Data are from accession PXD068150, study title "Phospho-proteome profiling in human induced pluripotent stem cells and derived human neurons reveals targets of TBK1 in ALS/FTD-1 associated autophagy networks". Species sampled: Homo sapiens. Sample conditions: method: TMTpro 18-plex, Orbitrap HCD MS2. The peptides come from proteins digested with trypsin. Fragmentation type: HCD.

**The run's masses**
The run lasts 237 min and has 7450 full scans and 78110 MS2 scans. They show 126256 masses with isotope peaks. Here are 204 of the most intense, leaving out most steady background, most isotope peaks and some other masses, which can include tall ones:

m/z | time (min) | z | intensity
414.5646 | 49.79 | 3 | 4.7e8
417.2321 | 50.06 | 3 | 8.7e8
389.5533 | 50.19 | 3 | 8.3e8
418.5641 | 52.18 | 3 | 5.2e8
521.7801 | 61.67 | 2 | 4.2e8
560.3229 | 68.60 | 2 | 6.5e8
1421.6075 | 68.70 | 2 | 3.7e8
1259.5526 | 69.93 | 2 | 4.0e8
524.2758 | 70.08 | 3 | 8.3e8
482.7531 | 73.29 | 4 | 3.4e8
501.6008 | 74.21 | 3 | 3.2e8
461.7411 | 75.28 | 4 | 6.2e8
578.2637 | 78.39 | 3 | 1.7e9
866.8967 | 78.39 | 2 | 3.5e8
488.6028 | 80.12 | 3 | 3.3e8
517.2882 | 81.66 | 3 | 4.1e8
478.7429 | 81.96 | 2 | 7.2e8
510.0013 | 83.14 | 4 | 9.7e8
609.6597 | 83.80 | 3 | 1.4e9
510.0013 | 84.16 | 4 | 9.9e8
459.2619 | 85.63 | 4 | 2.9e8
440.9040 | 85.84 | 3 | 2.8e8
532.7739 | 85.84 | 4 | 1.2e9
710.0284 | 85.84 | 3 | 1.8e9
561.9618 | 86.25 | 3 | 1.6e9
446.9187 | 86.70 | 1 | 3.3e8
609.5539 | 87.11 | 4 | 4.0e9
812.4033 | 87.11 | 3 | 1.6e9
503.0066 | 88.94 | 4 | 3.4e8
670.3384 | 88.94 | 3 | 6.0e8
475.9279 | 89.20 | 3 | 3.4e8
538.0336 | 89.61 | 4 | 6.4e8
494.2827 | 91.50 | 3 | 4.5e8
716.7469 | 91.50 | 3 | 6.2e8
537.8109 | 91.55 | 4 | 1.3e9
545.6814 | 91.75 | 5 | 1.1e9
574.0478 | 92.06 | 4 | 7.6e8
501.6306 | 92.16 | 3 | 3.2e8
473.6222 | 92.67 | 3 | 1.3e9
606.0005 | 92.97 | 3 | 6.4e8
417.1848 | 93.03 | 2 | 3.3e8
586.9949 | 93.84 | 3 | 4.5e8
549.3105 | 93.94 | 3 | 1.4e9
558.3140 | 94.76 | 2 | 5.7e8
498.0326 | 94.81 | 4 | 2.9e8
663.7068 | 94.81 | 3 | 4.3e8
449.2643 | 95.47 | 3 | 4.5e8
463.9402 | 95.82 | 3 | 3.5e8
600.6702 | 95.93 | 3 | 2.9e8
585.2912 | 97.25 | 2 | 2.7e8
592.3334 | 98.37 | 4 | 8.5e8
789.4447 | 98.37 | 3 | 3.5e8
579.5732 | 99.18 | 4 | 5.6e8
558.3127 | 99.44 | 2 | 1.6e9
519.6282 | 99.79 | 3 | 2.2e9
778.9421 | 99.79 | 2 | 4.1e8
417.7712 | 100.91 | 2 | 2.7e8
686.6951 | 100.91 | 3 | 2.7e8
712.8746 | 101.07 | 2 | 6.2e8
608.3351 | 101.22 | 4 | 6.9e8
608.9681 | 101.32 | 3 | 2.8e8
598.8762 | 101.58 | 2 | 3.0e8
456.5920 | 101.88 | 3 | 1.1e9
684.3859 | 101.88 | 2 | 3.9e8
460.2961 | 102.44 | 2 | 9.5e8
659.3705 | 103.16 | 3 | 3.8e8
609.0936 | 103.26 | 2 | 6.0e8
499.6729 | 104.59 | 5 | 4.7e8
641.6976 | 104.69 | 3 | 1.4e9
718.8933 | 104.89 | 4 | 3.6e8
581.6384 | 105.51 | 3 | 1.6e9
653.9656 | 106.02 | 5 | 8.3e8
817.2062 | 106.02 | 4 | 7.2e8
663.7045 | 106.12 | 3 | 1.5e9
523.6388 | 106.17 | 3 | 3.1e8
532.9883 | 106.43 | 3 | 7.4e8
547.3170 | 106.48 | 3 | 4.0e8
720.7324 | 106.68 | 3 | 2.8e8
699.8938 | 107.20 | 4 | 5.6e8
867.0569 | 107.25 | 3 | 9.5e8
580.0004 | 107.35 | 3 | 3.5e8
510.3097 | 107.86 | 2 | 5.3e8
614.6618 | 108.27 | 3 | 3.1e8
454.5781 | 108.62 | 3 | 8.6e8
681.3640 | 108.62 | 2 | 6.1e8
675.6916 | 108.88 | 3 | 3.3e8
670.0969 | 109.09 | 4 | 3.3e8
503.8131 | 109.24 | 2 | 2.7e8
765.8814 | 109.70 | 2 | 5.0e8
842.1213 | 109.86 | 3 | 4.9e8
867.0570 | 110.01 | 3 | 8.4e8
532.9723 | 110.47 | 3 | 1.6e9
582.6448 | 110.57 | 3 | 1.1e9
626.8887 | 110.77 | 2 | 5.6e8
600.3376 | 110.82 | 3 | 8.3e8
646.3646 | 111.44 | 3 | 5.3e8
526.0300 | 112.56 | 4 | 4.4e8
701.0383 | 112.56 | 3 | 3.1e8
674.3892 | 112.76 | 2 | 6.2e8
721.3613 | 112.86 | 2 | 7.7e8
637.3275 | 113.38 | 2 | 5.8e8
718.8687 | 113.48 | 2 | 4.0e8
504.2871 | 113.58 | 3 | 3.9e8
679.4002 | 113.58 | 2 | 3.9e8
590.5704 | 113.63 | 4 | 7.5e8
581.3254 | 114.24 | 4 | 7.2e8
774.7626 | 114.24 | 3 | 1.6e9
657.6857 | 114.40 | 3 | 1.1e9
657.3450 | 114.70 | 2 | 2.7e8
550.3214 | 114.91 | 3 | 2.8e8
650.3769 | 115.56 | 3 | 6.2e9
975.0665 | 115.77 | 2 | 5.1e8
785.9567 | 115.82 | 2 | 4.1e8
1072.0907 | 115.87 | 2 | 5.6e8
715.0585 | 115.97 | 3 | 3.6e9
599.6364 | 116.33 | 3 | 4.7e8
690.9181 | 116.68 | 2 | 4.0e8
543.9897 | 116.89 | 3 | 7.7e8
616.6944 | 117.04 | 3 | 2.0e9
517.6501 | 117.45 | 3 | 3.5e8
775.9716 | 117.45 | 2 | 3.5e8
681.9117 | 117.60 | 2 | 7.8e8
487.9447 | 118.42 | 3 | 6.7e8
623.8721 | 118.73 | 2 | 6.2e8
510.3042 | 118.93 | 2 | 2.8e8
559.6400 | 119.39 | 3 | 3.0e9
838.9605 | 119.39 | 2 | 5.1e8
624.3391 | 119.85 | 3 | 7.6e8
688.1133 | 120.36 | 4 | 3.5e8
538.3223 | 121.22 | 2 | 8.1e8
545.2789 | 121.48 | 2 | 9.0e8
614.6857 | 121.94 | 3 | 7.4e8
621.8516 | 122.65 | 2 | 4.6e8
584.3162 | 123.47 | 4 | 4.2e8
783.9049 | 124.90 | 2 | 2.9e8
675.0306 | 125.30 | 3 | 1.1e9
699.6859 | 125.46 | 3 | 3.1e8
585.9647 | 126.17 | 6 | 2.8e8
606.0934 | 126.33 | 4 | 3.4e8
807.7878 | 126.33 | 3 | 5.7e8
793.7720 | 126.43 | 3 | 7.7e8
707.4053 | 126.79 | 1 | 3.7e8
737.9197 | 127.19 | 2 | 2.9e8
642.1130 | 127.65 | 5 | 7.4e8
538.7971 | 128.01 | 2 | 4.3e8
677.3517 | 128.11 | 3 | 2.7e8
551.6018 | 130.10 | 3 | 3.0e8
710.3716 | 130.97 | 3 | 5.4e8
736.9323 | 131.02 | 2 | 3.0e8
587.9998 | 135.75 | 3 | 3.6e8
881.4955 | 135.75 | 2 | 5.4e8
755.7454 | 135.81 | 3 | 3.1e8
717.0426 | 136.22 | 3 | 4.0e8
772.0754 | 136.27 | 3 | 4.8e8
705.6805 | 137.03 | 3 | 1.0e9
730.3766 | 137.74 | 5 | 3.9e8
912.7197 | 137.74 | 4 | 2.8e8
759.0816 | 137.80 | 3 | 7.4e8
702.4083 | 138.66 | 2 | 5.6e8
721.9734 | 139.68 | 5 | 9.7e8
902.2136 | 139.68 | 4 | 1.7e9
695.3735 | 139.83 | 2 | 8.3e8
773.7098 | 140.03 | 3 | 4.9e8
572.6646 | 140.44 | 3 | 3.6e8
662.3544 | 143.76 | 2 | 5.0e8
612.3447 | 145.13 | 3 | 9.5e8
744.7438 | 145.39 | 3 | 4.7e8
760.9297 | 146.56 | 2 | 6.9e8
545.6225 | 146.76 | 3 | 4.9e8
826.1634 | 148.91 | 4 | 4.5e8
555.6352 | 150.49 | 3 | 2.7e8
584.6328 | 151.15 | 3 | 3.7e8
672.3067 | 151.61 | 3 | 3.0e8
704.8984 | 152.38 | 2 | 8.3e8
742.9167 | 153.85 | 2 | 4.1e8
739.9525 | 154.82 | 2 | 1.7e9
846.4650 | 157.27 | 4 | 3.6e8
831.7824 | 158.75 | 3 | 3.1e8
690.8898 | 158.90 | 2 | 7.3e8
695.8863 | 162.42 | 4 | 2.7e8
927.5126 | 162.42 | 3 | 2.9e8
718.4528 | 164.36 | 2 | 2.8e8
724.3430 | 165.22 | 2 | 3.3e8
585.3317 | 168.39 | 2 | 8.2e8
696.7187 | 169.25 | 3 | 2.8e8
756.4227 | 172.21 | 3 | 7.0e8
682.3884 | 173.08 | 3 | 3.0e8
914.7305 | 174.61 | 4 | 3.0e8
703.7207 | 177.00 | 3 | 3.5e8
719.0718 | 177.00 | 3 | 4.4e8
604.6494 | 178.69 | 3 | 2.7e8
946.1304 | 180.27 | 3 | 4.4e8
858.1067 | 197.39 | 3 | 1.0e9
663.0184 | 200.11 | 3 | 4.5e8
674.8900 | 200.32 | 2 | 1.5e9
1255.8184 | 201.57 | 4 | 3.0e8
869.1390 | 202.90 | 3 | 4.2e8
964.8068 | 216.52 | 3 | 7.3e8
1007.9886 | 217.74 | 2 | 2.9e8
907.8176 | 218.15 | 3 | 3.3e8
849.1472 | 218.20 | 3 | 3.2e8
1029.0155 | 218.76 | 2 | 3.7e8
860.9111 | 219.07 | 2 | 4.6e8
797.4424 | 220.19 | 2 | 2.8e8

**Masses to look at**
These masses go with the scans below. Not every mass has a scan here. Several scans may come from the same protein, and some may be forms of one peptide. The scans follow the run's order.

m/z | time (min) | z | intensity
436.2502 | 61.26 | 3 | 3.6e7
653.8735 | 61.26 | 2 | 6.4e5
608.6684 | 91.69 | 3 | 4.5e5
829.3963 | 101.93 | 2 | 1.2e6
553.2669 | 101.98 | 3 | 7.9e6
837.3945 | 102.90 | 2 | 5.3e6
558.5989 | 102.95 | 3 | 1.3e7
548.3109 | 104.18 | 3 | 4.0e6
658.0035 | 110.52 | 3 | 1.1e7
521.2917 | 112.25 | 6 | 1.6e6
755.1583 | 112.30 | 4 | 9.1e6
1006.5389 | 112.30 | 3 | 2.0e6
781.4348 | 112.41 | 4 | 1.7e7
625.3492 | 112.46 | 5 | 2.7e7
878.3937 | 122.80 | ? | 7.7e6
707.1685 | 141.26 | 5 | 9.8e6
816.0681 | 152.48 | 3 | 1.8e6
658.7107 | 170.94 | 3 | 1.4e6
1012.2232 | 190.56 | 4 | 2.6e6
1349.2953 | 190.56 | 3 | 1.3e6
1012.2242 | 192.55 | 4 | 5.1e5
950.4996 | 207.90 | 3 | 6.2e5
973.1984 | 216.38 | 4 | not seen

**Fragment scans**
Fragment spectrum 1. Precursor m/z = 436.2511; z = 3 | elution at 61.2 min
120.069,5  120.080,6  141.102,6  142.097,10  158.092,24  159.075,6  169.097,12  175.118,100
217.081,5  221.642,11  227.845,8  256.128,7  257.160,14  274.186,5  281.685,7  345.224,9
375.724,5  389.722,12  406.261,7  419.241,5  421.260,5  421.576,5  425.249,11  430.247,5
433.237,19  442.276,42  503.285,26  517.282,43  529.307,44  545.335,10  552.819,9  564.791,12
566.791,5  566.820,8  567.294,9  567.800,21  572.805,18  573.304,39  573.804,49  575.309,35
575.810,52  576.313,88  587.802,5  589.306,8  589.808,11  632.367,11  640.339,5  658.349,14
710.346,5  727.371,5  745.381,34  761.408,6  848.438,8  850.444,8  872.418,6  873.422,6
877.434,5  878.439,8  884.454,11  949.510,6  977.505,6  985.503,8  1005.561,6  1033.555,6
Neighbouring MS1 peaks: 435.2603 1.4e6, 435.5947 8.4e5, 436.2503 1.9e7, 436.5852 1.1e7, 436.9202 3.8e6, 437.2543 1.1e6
What each peak is: 175.118 is y1, 529.307 is y5, 517.282 is b7^2, 442.276 is y4, 745.381 is y7, 158.092 is y1-17, 433.237 is b5^2, 658.349 is y6, 257.160 is y2-17, 169.097 is PA internal, 389.722 is b4^2, 884.454 is y8-17, 632.367 is b3-17, 425.249 is y4-17, 221.642 is y4^2, 545.335 is b2-17, 345.224 is y3, 566.820 is b8^2, 848.438 is b5-17, 256.128 is SPA internal, 406.261 is b1, 281.685 is b2^2, 141.102 is PA-28 internal, 761.408 is b4-17, 1005.561 is a7, 1033.555 is b7, 727.371 is y7-18, 430.247 is prec-18^3, 274.186 is y2, 640.339 is y6-18, 217.081 is SE internal
Rank 1: [TMTpro]-TRSESPAVR
How sure: 0.99
Competing matches: none in contention
Source protein: DNA (cytosine-5)-methyltransferase 3B (DNMT3B, Q9UBC3)

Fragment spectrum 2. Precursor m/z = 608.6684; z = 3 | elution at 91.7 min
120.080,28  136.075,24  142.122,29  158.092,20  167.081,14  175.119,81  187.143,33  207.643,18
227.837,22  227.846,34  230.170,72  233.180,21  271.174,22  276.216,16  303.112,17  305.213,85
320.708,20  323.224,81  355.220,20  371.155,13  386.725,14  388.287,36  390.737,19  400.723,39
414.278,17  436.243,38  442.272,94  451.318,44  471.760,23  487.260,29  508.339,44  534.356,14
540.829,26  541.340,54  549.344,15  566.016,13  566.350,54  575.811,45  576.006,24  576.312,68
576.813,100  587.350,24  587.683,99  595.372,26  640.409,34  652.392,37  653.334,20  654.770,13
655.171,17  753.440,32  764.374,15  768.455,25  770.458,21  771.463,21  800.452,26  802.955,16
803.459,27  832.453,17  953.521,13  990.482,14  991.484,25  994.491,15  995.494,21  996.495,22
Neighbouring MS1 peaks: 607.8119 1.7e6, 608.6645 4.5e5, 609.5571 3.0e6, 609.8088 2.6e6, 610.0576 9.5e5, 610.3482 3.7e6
What each peak is: 442.272 is b1, 305.213 is cleaved tag, 541.340 is b2, 508.339 is y2, 451.318 is y1, 400.723 is b4^2, 436.243 is b5^2, 652.392 is y4, 640.409 is b3, 753.440 is y5, 595.372 is y3, 471.760 is b6^2, 271.174 is b2^2, 320.708 is b3^2, 414.278 is a1, 303.112 is C[Carbamidomethyl]AA internal, 953.521 is y7
Rank 1: [TMTpro]-HVVC[Carbamidomethyl]AAETGSGK[TMTpro]
How sure: 0.99
Competing matches: none in contention
Source protein: Probable ATP-dependent RNA helicase DDX28 (DDX28, Q9NUL7)

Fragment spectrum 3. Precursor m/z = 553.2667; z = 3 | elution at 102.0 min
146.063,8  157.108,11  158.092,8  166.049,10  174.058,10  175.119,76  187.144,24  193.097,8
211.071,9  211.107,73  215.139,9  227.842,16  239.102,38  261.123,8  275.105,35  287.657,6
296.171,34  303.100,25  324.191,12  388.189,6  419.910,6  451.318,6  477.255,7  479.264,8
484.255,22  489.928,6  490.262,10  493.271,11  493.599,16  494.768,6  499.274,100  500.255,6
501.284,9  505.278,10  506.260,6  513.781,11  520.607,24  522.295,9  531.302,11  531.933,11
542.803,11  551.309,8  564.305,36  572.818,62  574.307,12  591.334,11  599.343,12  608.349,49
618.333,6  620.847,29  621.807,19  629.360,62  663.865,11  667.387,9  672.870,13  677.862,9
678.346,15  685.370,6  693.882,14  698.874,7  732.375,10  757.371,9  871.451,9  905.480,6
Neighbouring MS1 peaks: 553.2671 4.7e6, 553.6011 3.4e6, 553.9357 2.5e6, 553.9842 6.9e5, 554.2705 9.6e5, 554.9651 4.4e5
What each peak is: 175.119 is y1, 572.818 is y9-98^2, 629.360 is y10-98^2, 275.105 is a2, 296.171 is y4^2, 303.100 is b2, 520.607 is prec-98^3, 621.807 is y9^2, 678.346 is y10^2, 693.882 is y11-98^2, 574.307 is y4-17, 157.108 is y1-18, 591.334 is y4, 174.058 is b1, 522.295 is y8-98^2, 158.092 is y1-17, 146.063 is a1, 477.255 is y3-17, 388.189 is a3, 287.657 is y4-17^2
Rank 1: [Acetyl]-MEITIRNS[Phospho]PYRR
How sure: 0.95
Competing matches: none in contention
Source protein: Cyclin-dependent kinase 11A (CDK11A, Q9UQ88) (or a close relative)

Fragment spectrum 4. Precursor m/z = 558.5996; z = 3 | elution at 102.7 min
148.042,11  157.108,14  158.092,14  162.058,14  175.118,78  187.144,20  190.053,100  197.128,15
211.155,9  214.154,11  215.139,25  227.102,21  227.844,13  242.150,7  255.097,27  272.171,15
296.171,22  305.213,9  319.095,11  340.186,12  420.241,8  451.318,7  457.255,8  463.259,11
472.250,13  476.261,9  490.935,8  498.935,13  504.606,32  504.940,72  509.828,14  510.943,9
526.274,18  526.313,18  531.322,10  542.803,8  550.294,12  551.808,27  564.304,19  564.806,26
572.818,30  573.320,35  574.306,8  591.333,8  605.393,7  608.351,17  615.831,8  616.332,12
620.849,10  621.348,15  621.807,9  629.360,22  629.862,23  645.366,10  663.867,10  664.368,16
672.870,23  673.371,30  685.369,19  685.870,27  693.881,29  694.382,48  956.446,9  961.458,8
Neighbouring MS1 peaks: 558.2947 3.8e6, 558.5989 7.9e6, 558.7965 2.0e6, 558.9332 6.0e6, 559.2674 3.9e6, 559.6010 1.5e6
Compared with scan 3, the neutral mass is about 16.00 Da heavier. The peaks in common include scan 3's y1, y4, y4^2 and y9^2. Moved by the same mass: that scan's b1 to 190.053, b2 to 319.095.
What each peak is: 190.053 is b1, 175.118 is y1, 694.382 is y11-98^2 iso1, 573.320 is y4-18, 572.818 is y9-98^2, 693.881 is y11-98^2, 255.097 is b2-64, 629.862 is y10-98^2 iso1, 296.171 is y4^2, 629.360 is y10-98^2, 157.108 is y1-18, 158.092 is y1-17, 162.058 is a1, 319.095 is b2, 621.807 is y9^2, 591.333 is y4, 574.306 is y4-17
Rank 1: [Acetyl]-M[Oxidation]EITIRNS[Phospho]PYRR
How sure: 0.85
Competing matches: none in contention
Source protein: Cyclin-dependent kinase 11A (CDK11A, Q9UQ88) (or a close relative)

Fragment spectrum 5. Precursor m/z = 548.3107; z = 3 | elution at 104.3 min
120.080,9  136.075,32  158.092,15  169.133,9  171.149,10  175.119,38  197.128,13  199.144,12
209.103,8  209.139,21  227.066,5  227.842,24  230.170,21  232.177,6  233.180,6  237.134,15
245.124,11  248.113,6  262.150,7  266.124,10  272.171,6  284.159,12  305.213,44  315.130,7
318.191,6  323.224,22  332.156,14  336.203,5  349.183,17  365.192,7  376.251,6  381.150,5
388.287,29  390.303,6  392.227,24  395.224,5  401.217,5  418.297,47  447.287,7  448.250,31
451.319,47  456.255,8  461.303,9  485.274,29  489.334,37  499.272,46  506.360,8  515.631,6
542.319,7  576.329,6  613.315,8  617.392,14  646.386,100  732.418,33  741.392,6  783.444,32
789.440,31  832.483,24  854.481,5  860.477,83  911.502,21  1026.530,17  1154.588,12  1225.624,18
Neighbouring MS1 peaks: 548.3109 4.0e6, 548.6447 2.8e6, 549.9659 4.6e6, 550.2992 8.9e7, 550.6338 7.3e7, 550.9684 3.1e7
What each peak is: 646.386 is y6, 860.477 is b6, 418.297 is b1, 499.272 is b7^2, 305.213 is cleaved tag, 175.119 is y1, 489.334 is b2, 732.418 is b4, 783.444 is y7, 448.250 is y4, 789.440 is b5, 392.227 is y7^2, 832.483 is a6, 209.139 is HV-28 internal, 911.502 is y9, 1225.624 is y12, 349.183 is y3, 1026.530 is y10, 237.134 is HV internal, 158.092 is y1-17, 332.156 is y3-17, 617.392 is b3, 1154.588 is y11, 199.144 is VV internal, 245.124 is y2-17, 266.124 is GAH internal, 171.149 is VV-28 internal, 209.103 is AH internal, 613.315 is y12^2, 456.255 is y9^2, 315.130 is AQD internal, 365.192 is GAHV internal, 262.150 is y2, 390.303 is a1, 336.203 is HVV internal, 854.481 is y8, 381.150 is DGAH internal
Rank 1: [TMTpro]-LAQDGAHVVVSSR
How sure: 0.99
Competing matches: none in contention
Source protein: Dehydrogenase/reductase SDR family member 4 (DHRS4, Q9BTZ2)

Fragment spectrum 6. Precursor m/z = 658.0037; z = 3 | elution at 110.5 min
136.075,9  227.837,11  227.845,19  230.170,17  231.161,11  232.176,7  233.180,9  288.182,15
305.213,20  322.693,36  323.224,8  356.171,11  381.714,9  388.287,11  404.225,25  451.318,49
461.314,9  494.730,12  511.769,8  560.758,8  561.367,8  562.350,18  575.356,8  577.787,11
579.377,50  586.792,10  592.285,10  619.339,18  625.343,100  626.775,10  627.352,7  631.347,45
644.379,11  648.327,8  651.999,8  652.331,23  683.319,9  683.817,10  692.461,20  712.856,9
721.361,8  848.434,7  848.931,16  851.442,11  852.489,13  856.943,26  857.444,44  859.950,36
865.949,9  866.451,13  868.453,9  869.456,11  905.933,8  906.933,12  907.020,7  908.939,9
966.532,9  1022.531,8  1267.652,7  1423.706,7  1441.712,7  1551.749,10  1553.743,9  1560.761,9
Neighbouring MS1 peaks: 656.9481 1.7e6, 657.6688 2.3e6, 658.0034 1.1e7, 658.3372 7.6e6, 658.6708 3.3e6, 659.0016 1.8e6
What each peak is: 625.343 is prec-98^3, 579.377 is y2, 451.318 is y1, 322.693 is b3-98^2, 404.225 is b4-98^2, 652.331 is prec-17^3, 692.461 is y3, 305.213 is cleaved tag, 562.350 is y2-17, 288.182 is b2^2, 852.489 is y4, 494.730 is b5-18^2, 644.379 is b3-98, 231.161 is b1^2, 136.075 is imm. Y, 461.314 is b1, 966.532 is y5, 651.999 is prec-18^3, 561.367 is y2-18, 575.356 is b2, 560.758 is b6^2, 511.769 is b6-98^2, 648.327 is b8-98^2, 1022.531 is b6-98, 1423.706 is b9-98
Rank 1: [TMTpro]-RNS[Phospho]YTNC[Carbamidomethyl]LQK[TMTpro]
How sure: 0.99
Competing matches: none in contention
Source protein: Ras-responsive element-binding protein 1 (RREB1, Q92766)

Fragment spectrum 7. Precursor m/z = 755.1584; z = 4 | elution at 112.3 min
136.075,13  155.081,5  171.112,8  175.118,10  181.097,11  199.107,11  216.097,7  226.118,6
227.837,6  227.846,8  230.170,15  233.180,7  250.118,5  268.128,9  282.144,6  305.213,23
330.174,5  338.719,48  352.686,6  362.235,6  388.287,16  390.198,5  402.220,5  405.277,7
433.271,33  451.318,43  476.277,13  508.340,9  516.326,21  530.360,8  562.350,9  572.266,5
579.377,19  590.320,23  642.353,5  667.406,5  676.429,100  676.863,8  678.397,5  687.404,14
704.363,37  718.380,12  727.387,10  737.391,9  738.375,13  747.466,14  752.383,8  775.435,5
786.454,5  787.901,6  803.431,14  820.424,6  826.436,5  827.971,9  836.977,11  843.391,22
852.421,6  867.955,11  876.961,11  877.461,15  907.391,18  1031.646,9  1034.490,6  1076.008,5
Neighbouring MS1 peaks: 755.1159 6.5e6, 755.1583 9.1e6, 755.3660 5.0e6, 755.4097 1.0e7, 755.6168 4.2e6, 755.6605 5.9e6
What each peak is: 676.429 is y3, 338.719 is y3^2, 451.318 is y1, 433.271 is b1, 305.213 is cleaved tag, 516.326 is b4-98^2, 579.377 is y2, 877.461 is b11-18^2 iso1, 747.466 is y4, 687.404 is b8-98^2, 867.955 is y14^2, 836.977 is b11-98^2, 876.961 is b11-18^2, 181.097 is TP-18 internal, 199.107 is TP internal, 727.387 is b8-18^2, 562.350 is y2-17, 1031.646 is b4-98, 171.112 is TP-28 internal, 530.360 is PK[TMTpro] internal, 676.863 is b7-18^2, 216.097 is SQ internal, 405.277 is a1, 226.118 is PQ internal, 786.454 is b10-98^2, 826.436 is b10-18^2, 572.266 is PTSSQA internal, 642.353 is b6^2, 155.081 is PG internal
Rank 1: [TMTpro]-QPK[TMTpro]S[Phospho]PGSTPTTPTSSQAPQK[TMTpro]
How sure: 0.98
Competing matches: none in contention
Source protein: Nuclear pore complex protein Nup214 (NUP214, P35658)
Apparently also in the isolation window: [TMTpro]-GNNNVM[Oxidation]SNYEAYK[TMTpro]PSTGAM[Oxidation]GDR (4+, m/z 754.86): 175.118 is y1, 476.277 is b2, 590.320 is b3, 704.363 is b4, 803.431 is b5, 907.391 is y9

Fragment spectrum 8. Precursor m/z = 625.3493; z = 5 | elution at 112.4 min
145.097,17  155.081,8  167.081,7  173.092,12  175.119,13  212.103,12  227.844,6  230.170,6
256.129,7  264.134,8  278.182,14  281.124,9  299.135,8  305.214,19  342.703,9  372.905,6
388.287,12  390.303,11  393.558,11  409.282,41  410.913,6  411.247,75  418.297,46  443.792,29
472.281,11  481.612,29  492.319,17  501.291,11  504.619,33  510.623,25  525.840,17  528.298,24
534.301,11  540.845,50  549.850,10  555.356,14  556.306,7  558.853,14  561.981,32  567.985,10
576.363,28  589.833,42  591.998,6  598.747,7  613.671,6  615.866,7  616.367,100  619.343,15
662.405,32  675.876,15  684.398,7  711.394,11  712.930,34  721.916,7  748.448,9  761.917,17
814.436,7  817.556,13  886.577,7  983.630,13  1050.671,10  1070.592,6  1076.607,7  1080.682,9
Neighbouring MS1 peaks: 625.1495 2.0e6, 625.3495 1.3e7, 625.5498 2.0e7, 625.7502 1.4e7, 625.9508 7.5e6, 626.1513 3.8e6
What each peak is: 616.367 is b5^2, 411.247 is b5^3, 540.845 is y7-98^2, 418.297 is b1, 589.833 is y7^2, 409.282 is y4^2, 712.930 is y11-98^2, 662.405 is y10-98^2, 481.612 is b7^3, 443.792 is y5-98^2, 576.363 is y8-98^2, 510.623 is b8^3, 305.214 is cleaved tag, 492.319 is y6-98^2, 145.097 is AT-28 internal, 761.917 is y11^2, 675.876 is y9^2, 555.356 is b2, 558.853 is b4^2, 278.182 is b2^2, 983.630 is y6-98, 175.119 is y1, 817.556 is y4, 212.103 is PN internal, 173.092 is AT internal, 390.303 is a1, 711.394 is y10^2, 393.558 is y7^3, 534.301 is b9^3, 549.850 is b4-18^2, 567.985 is b10^3, 342.703 is b3^2, 1080.682 is y7-98, 281.124 is PNS-18 internal, 748.448 is y12-98^2, 299.135 is PNS internal, 155.081 is AT-18 internal, 684.398 is b3, 814.436 is HEK[TMTpro]D internal, 721.916 is b7^2, 886.577 is y5-98, 372.905 is b4^3
Rank 1: [TMTpro]-IHEK[TMTpro]DPNSATATAPPS[Phospho]PLK[TMTpro]R
How sure: 0.99
Competing matches: none in contention
Source protein: Ras-responsive element-binding protein 1 (RREB1, Q92766)

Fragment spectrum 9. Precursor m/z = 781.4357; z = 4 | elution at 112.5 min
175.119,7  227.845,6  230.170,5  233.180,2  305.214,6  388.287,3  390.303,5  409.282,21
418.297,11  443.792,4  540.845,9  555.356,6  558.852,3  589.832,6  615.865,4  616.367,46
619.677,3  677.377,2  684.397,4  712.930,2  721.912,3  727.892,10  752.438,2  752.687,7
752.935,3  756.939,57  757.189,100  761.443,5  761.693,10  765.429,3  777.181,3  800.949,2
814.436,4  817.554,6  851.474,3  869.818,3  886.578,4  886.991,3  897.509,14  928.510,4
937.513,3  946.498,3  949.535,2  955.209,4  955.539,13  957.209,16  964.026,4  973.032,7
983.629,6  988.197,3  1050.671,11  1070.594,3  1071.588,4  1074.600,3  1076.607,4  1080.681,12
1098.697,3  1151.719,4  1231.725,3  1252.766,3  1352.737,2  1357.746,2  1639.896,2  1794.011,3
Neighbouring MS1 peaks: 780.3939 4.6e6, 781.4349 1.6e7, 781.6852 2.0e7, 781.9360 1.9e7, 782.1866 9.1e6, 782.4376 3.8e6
Same neutral mass as scan 8, at another charge and at about the same time. The peaks in common include that scan's b3, b4^2, b5^2, b7^2, y1, y4, y4^2 and y7^2.
What each peak is: 757.189 is prec-98^4 iso1, 756.939 is prec-98^4, 616.367 is b5^2, 409.282 is y4^2, 897.509 is y15-98^2, 1080.681 is y7-98, 418.297 is b1, 540.845 is y7-98^2, 175.119 is y1, 973.032 is b13^2, 817.554 is y4, 305.214 is cleaved tag, 589.832 is y7^2, 555.356 is b2, 983.629 is y6-98, 390.303 is a1, 684.397 is b3, 1151.719 is y8-98, 886.578 is y5-98, 443.792 is y5-98^2, 814.436 is HEK[TMTpro]D internal, 964.026 is b13-18^2, 928.510 is b12-18^2, 946.498 is y15^2, 886.991 is b11^2, 777.181 is prec-17^4, 937.513 is b12^2, 558.852 is b4^2, 1098.697 is b4-18, 721.912 is b7^2, 1252.766 is y9-98, 765.429 is b8^2, 1231.725 is b5, 1794.011 is y15-98, 851.474 is b10^2, 800.949 is b9^2, 712.930 is y11-98^2, 677.377 is EK[TMTpro]D internal
Rank 1: [TMTpro]-IHEK[TMTpro]DPNSATATAPPS[Phospho]PLK[TMTpro]R
How sure: 0.99
Competing matches: none in contention
Source protein: Ras-responsive element-binding protein 1 (RREB1, Q92766)

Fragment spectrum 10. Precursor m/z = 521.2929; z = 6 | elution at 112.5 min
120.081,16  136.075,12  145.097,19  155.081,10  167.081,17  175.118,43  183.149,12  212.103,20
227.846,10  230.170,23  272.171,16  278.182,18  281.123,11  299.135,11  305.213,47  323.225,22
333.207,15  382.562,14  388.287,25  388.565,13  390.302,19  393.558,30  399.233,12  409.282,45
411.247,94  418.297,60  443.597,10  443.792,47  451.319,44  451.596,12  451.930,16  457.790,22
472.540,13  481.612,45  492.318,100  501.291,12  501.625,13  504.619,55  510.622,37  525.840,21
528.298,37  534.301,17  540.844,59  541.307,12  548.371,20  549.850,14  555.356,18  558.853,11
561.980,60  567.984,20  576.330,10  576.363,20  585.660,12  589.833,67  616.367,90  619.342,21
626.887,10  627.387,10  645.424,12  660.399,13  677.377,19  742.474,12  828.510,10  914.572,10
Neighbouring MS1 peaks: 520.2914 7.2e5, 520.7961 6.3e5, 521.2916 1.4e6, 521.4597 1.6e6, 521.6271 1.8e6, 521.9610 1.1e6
Same neutral mass as scan 9, in a different charge state and at about the same time. Shared peaks include that scan's b1, b2, b4^2, b5^2, y1, y4^2 and y7^2.
What each peak is: 492.318 is y6-98^2, 411.247 is b5^3, 616.367 is b5^2, 589.833 is y7^2, 418.297 is b1, 540.844 is y7-98^2, 305.213 is cleaved tag, 443.792 is y5-98^2, 409.282 is y4^2, 481.612 is b7^3, 175.118 is y1, 510.622 is b8^3, 393.558 is y7^3, 212.103 is PN internal, 567.984 is b10^3, 576.363 is y8-98^2, 677.377 is EK[TMTpro]D internal, 390.302 is a1, 278.182 is b2^2, 555.356 is b2, 534.301 is b9^3, 549.850 is b4-18^2, 541.307 is y6^2, 558.853 is b4^2, 299.135 is PNS internal, 281.123 is PNS-18 internal, 627.387 is y9-98^2 iso1, 626.887 is y9-98^2, 443.597 is b6^3
Rank 1: [TMTpro]-IHEK[TMTpro]DPNSATATAPPS[Phospho]PLK[TMTpro]R
How sure: 0.99
Competing matches: none in contention
Source protein: Ras-responsive element-binding protein 1 (RREB1, Q92766)

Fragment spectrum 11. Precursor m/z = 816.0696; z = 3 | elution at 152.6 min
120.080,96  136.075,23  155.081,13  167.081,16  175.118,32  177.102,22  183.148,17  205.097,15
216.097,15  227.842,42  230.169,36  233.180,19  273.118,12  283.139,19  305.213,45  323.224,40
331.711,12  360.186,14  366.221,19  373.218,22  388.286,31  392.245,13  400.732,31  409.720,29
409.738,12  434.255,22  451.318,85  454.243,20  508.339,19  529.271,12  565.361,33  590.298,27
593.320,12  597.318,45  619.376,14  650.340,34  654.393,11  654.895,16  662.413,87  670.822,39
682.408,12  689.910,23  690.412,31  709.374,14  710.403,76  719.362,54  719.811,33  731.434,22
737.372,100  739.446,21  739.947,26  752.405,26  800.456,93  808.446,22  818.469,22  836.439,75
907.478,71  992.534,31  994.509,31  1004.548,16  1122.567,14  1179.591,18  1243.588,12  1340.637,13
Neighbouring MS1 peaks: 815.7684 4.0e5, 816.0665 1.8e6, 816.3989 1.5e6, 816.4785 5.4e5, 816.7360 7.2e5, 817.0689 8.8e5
What each peak is: 737.372 is b6, 120.080 is imm. F, 662.413 is y3, 451.318 is y1, 836.439 is b7, 907.478 is b8, 719.362 is b6-18, 305.213 is cleaved tag, 650.340 is b5, 565.361 is y2, 994.509 is b9, 177.102 is GF-28 internal, 731.434 is y4-98, 808.446 is a7, 818.469 is y5-98, 366.221 is y4-98^2, 1179.591 is b11, 216.097 is SQ internal, 205.097 is GF internal, 709.374 is a6, 1122.567 is b10, 392.245 is b1, 331.711 is y3^2, 273.118 is SQG internal, 593.320 is b4, 409.738 is y5-98^2
Rank 1: [TMTpro]-SSGGGSVASQGFGFSS[Phospho]PNK[TMTpro]
How sure: 0.98
Competing matches: none in contention
Source protein: Nuclear pore complex protein Nup214 (NUP214, P35658)

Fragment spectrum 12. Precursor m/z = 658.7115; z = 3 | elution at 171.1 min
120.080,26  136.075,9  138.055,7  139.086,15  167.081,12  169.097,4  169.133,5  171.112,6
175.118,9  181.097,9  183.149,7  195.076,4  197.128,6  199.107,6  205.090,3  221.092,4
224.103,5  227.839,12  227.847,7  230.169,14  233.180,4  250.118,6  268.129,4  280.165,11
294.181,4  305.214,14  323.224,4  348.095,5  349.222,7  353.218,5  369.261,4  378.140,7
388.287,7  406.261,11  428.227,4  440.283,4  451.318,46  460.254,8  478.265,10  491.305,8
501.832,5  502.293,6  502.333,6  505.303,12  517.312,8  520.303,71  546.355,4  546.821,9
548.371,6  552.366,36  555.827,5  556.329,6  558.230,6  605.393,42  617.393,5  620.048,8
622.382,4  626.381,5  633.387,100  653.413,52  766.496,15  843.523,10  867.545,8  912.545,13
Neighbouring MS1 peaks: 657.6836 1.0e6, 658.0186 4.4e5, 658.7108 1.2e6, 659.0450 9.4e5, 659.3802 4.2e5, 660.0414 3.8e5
What each peak is: 633.387 is b3, 520.303 is b2, 653.413 is y3, 451.318 is y1, 605.393 is a3, 552.366 is y2, 766.496 is y4, 305.214 is cleaved tag, 912.545 is b6-98, 406.261 is b1, 843.523 is b5, 181.097 is PT-18 internal, 867.545 is y5, 517.312 is y7-98^2, 378.140 is PLS[Phospho] internal, 199.107 is PT internal, 171.112 is PT-28 internal, 502.293 is b2-18, 622.382 is y9-98^2
Rank 1: [TMTpro]-TNIPLS[Phospho]PTLTTK[TMTpro]
How sure: 0.99
Competing matches: none in contention
Source protein: Methyl-CpG-binding domain protein 5 (MBD5, Q9P267)

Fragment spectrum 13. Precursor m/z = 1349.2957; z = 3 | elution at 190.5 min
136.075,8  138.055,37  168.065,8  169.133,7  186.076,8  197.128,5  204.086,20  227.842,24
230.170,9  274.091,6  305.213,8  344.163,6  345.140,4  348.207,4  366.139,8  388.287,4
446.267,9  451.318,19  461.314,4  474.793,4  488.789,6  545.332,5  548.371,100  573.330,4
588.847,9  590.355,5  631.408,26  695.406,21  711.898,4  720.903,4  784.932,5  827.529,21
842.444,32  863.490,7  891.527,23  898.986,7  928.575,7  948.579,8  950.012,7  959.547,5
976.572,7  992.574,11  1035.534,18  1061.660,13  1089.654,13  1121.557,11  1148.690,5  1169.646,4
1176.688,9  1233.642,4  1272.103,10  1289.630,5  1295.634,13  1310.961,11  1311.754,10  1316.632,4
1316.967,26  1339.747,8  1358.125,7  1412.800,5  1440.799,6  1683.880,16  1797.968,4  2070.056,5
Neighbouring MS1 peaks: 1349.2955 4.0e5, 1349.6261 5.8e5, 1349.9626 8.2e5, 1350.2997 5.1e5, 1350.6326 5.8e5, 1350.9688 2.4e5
What each peak is: 548.371 is y2, 842.444 is b12^2, 631.408 is y3-64, 891.527 is y5, 827.529 is y5-64, 695.406 is y3, 451.318 is y1, 1035.534 is b16^2, 1683.880 is b12, 1089.654 is b7, 1061.660 is a7, 1121.557 is b18^2, 992.574 is y6, 1272.103 is b21^2, 1311.754 is a9, 1176.688 is b8, 588.847 is b8^2, 446.267 is y5^2, 305.213 is cleaved tag, 136.075 is imm. Y, 948.579 is a6, 1339.747 is b9, 976.572 is b6, 169.133 is PV-28 internal, 1358.125 is b23^2, 898.986 is b13^2, 863.490 is b5, 928.575 is y6-64, 488.789 is b6^2, 1440.799 is b10, 344.163 is PVM[Oxidation] internal, 197.128 is PV internal, 1412.800 is a10, 590.355 is b2, 545.332 is b7^2, 784.932 is b11^2, 2070.056 is b16, 1148.690 is a8, 959.547 is b6-17, 1233.642 is y9-98, 461.314 is b1, 573.330 is b2-17, 720.903 is b10^2, 1316.632 is prec-98^3, 345.140 is TQD internal, 348.207 is y3^2, 711.898 is b10-18^2
Rank 1: [TMTpro]-REVSSLLSYTQDLTGDGDGEDGDGS[Phospho]DTPVM[Oxidation]PK[TMTpro]
How sure: 0.90
Competing matches: [TMTpro]-REVSSLLSYTQDLTGDGDGEDGDGSDT[Phospho]PVM[Oxidation]PK[TMTpro] - 0.05
The fragments leave the site open.
Source protein: DNA (cytosine-5)-methyltransferase 3B (DNMT3B, Q9UBC3)

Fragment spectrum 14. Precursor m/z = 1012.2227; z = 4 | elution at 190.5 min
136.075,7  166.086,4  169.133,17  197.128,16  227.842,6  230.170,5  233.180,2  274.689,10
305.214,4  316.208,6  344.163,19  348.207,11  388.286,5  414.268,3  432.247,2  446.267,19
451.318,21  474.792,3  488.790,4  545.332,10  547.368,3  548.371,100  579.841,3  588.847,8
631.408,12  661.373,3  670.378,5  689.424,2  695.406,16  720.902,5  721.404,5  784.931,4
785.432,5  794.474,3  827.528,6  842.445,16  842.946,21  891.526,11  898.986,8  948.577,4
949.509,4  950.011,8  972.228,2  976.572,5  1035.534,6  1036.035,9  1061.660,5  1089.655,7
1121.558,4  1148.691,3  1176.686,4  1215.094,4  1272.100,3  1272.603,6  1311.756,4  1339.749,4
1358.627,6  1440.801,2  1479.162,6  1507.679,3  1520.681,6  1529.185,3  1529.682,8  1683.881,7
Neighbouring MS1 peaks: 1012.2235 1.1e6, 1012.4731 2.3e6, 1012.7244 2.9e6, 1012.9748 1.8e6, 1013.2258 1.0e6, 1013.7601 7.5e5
The same neutral mass as scan 13, in a different charge state and at about the same time. A modification may sit on another residue here, which would move the fragments between the two sites. The peaks in common include that scan's b18^2, b21^2, y1, y2, y3, y3^2, y5 and y5^2.
What each peak is: 548.371 is y2, 842.946 is b12^2 iso1, 451.318 is y1, 446.267 is y5^2, 344.163 is PVM[Oxidation] internal, 169.133 is PV-28 internal, 695.406 is y3, 197.128 is PV internal, 842.445 is b12^2, 631.408 is y3-64, 348.207 is y3^2, 891.526 is y5, 545.332 is b7^2, 274.689 is y2^2, 1036.035 is b16^2 iso1, 898.986 is b13^2, 1529.682 is b27-98^2 iso1, 950.011 is b14^2 iso1, 588.847 is b8^2, 136.075 is imm. Y, 1683.881 is b12, 1089.655 is b7, 316.208 is y3-64^2, 1272.603 is b21^2 iso1, 1479.162 is b26-17^2, 827.528 is y5-64, 1035.534 is b16^2, 976.572 is b6, 721.404 is b10^2 iso1, 720.902 is b10^2, 670.378 is b9^2, 785.432 is b11^2 iso1, 1061.660 is a7, 1176.686 is b8, 1121.558 is b18^2, 305.214 is cleaved tag, 1339.749 is b9, 784.931 is b11^2, 948.577 is a6, 1311.756 is a9, 488.790 is b6^2, 949.509 is b14^2, 579.841 is b8-18^2, 414.268 is y5-64^2, 1529.185 is b27-98^2, 661.373 is b9-18^2, 1148.691 is a8, 794.474 is y4, 1272.100 is b21^2, 689.424 is b3, 432.247 is b5^2, 1440.801 is b10
Rank 1: [TMTpro]-REVSSLLSYTQDLTGDGDGEDGDGSDT[Phospho]PVM[Oxidation]PK[TMTpro]
How sure: 0.60
Competing matches: [TMTpro]-REVSSLLSYTQDLTGDGDGEDGDGS[Phospho]DTPVM[Oxidation]PK[TMTpro] - 0.40
The fragments leave the site open.
Source protein: DNA (cytosine-5)-methyltransferase 3B (DNMT3B, Q9UBC3)

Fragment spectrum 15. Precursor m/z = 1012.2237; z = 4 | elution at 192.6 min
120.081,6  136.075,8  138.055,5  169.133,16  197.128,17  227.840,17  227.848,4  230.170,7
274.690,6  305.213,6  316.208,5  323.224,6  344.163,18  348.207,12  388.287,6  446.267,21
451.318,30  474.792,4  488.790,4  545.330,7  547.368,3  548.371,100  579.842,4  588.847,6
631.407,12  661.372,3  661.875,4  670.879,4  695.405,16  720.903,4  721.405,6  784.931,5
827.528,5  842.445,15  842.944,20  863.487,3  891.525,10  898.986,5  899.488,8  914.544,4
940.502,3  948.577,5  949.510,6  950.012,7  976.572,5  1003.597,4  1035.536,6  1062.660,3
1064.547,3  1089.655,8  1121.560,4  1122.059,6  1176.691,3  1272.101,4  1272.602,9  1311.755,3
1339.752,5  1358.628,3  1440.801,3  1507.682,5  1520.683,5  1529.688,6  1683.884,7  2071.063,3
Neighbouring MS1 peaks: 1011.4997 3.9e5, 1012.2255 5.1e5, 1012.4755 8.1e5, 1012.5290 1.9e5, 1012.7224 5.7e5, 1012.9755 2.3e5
The same neutral mass as scan 13, in a different charge state, but 2 min later. A modification may sit on another residue here, which would move the fragments between the two sites. Shared peaks include scan 13's b18^2, b21^2, y1, y2, y3, y3^2, y5 and y5^2.
What each peak is: 548.371 is y2, 451.318 is y1, 446.267 is y5^2, 842.944 is b12^2 iso1, 344.163 is PVM[Oxidation] internal, 197.128 is PV internal, 169.133 is PV-28 internal, 695.405 is y3, 842.445 is b12^2, 631.407 is y3-64, 348.207 is y3^2, 891.525 is y5, 1272.602 is b21^2 iso1, 136.075 is imm. Y, 1089.655 is b7, 899.488 is b13^2 iso1, 1683.884 is b12, 950.012 is b14^2 iso1, 545.330 is b7^2, 274.690 is y2^2, 305.213 is cleaved tag, 721.405 is b10^2 iso1, 588.847 is b8^2, 949.510 is b14^2, 1122.059 is b18^2 iso1, 1035.536 is b16^2, 784.931 is b11^2, 316.208 is y3-64^2, 898.986 is b13^2, 827.528 is y5-64, 976.572 is b6, 948.577 is a6, 1339.752 is b9, 661.875 is b9-18^2 iso1, 488.790 is b6^2, 579.842 is b8-18^2, 720.903 is b10^2, 1272.101 is b21^2, 1121.560 is b18^2, 1311.755 is a9, 661.372 is b9-18^2, 1176.691 is b8, 1440.801 is b10, 940.502 is b14-18^2, 863.487 is b5
Rank 1: [TMTpro]-REVSSLLSYTQDLTGDGDGEDGDGSDT[Phospho]PVM[Oxidation]PK[TMTpro]
How sure: 0.65
Competing matches: [TMTpro]-REVSSLLSYTQDLTGDGDGEDGDGS[Phospho]DTPVM[Oxidation]PK[TMTpro] - 0.30
The fragments leave the site open.
Source protein: DNA (cytosine-5)-methyltransferase 3B (DNMT3B, Q9UBC3)

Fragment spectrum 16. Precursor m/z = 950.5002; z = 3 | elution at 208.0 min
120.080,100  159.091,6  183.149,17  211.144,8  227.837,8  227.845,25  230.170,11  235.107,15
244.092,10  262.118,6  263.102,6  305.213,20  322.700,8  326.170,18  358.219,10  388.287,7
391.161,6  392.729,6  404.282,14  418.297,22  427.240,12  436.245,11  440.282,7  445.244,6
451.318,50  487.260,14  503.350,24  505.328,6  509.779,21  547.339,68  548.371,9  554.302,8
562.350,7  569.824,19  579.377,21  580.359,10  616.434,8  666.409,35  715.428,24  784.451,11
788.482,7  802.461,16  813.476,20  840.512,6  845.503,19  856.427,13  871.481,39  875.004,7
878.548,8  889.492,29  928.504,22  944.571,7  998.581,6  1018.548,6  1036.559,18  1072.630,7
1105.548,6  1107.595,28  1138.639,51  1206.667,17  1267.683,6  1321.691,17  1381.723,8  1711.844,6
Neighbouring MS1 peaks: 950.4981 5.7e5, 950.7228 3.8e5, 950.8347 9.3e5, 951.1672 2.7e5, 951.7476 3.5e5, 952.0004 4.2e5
What each peak is: 120.080 is imm. F, 547.339 is b2, 1138.639 is y7, 451.318 is y1, 871.481 is b6-18, 666.409 is y3, 889.492 is b6, 1107.595 is b8, 715.428 is b4, 928.504 is y5, 418.297 is b1, 579.377 is y2, 813.476 is y4, 305.213 is cleaved tag, 569.824 is y7^2, 1036.559 is b7, 326.170 is PLD internal, 1321.691 is b10, 183.149 is PL-28 internal, 1206.667 is b9, 802.461 is b5, 235.107 is SF internal, 784.451 is b5-18, 244.092 is NE internal, 211.144 is PL internal, 1381.723 is y9, 562.350 is y2-17, 1267.683 is y8, 1018.548 is b7-18, 1711.844 is b13, 263.102 is DF internal, 262.118 is FN internal, 391.161 is FNE internal
Rank 1: [TMTpro]-LEPASSFAVDFNEPLDFSQK[TMTpro]
How sure: 0.99
Competing matches: none in contention
Source protein: Ras-responsive element-binding protein 1 (RREB1, Q92766)

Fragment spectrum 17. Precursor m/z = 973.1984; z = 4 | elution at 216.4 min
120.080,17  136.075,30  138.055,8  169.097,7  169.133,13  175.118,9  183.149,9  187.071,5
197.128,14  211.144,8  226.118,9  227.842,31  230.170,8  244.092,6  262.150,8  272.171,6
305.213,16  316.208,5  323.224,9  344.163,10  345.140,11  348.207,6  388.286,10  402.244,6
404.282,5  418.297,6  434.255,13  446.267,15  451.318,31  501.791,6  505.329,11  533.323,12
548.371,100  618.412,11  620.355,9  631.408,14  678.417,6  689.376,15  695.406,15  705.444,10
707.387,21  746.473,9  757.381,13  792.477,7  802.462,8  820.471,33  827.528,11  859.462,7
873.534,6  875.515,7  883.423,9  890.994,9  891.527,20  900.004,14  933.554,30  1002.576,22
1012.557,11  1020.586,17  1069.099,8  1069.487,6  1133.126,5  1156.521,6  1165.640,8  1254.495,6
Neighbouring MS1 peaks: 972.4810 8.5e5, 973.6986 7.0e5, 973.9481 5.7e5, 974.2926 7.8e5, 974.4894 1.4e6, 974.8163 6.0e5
What each peak is: 548.371 is y2, 820.471 is b5, 451.318 is y1, 136.075 is imm. Y, 933.554 is b6, 1002.576 is b7-18, 707.387 is b4, 891.527 is y5, 1020.586 is b7, 305.213 is cleaved tag, 695.406 is y3, 689.376 is b4-18, 446.267 is y5^2, 197.128 is PV internal, 631.408 is y3-64, 169.133 is PV-28 internal, 434.255 is b1, 533.323 is b2, 505.329 is a2, 827.528 is y5-64, 345.140 is TQD internal, 344.163 is PVM[Oxidation] internal, 620.355 is b3, 1165.640 is b8-18, 802.462 is b5-18, 792.477 is a5, 244.092 is QD internal, 348.207 is y3^2, 316.208 is y3-64^2, 187.071 is GE internal
Rank 1: [TMTpro]-EVSSLLSYTQDLTGDGDGEDGDGSDT[Phospho]PVM[Oxidation]PK[TMTpro]
How sure: 0.25
Competing matches: [TMTpro]-EVSSLLSYTQDLTGDGDGEDGDGS[Phospho]DTPVM[Oxidation]PK[TMTpro] - 0.20; [TMTpro]-EVSSLLSYT[Phospho]QDLTGDGDGEDGDGSDTPVM[Oxidation]PK[TMTpro] - 0.20; [TMTpro]-EVSSLLSYTQDLT[Phospho]GDGDGEDGDGSDTPVM[Oxidation]PK[TMTpro] - 0.15
The fragments leave the site open.
Source protein: DNA (cytosine-5)-methyltransferase 3B (DNMT3B, Q9UBC3), if the peptide is right

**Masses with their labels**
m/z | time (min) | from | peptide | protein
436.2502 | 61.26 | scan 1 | [TMTpro]-TRSESPAVR | DNMT3B
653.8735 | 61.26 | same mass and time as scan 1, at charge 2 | [TMTpro]-TRSESPAVR | DNMT3B
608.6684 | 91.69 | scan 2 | [TMTpro]-HVVC[Carbamidomethyl]AAETGSGK[TMTpro] | DDX28
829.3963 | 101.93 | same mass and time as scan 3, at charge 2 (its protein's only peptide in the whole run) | [Acetyl]-MEITIRNS[Phospho]PYRR | CDK11A (or a close relative) (rests on one peptide)
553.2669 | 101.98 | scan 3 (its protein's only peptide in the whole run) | [Acetyl]-MEITIRNS[Phospho]PYRR | CDK11A (or a close relative) (rests on one peptide)
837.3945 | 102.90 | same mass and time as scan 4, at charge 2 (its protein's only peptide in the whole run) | [Acetyl]-M[Oxidation]EITIRNS[Phospho]PYRR | CDK11A (or a close relative) (rests on one peptide)
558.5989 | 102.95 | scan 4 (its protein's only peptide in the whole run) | [Acetyl]-M[Oxidation]EITIRNS[Phospho]PYRR | CDK11A (or a close relative) (rests on one peptide)
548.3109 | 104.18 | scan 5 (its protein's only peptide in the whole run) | [TMTpro]-LAQDGAHVVVSSR | DHRS4 (rests on one peptide)
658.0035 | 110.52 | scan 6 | [TMTpro]-RNS[Phospho]YTNC[Carbamidomethyl]LQK[TMTpro] | RREB1
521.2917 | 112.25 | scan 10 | [TMTpro]-IHEK[TMTpro]DPNSATATAPPS[Phospho]PLK[TMTpro]R | RREB1
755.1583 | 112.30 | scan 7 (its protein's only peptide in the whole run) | [TMTpro]-QPK[TMTpro]S[Phospho]PGSTPTTPTSSQAPQK[TMTpro] | NUP214 (rests on one peptide)
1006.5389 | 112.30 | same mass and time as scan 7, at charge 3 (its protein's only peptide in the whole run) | [TMTpro]-QPK[TMTpro]S[Phospho]PGSTPTTPTSSQAPQK[TMTpro] | NUP214 (rests on one peptide)
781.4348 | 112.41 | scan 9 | [TMTpro]-IHEK[TMTpro]DPNSATATAPPS[Phospho]PLK[TMTpro]R | RREB1
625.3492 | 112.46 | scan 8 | [TMTpro]-IHEK[TMTpro]DPNSATATAPPS[Phospho]PLK[TMTpro]R | RREB1
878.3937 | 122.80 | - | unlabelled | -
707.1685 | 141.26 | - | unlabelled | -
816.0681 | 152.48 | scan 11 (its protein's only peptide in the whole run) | [TMTpro]-SSGGGSVASQGFGFSS[Phospho]PNK[TMTpro] | NUP214 (rests on one peptide)
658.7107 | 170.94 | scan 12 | [TMTpro]-TNIPLS[Phospho]PTLTTK[TMTpro] | MBD5
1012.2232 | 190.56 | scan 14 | [TMTpro]-REVSSLLSYTQDLTGDGDGEDGDGSDT[Phospho]PVM[Oxidation]PK[TMTpro] (site uncertain) | DNMT3B
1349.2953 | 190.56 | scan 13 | [TMTpro]-REVSSLLSYTQDLTGDGDGEDGDGS[Phospho]DTPVM[Oxidation]PK[TMTpro] (site uncertain) | DNMT3B
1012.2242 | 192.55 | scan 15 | [TMTpro]-REVSSLLSYTQDLTGDGDGEDGDGSDT[Phospho]PVM[Oxidation]PK[TMTpro] (site uncertain) | DNMT3B
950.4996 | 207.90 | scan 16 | [TMTpro]-LEPASSFAVDFNEPLDFSQK[TMTpro] | RREB1
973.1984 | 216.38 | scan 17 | [TMTpro]-EVSSLLSYTQDLTGDGDGEDGDGSDT[Phospho]PVM[Oxidation]PK[TMTpro] (only a guess) | DNMT3B, if the peptide is right

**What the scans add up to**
- Scans 1, 13, 14 and 15: 2 peptides of DNA (cytosine-5)-methyltransferase 3B (DNMT3B, Q9UBC3). These scans cover residues 58-89 and 96-104 of its 853 residues. Scan 17 may belong here too.
- Scans 6, 8, 9, 10 and 16: 3 peptides of Ras-responsive element-binding protein 1 (RREB1, Q92766). These scans cover residues 146-165, 886-905 and 1236-1245 of its 1687 residues.
- Scans 7 and 11: 2 peptides of Nuclear pore complex protein Nup214 (NUP214, P35658). These scans cover residues 427-446 and 1948-1966 of its 2090 residues.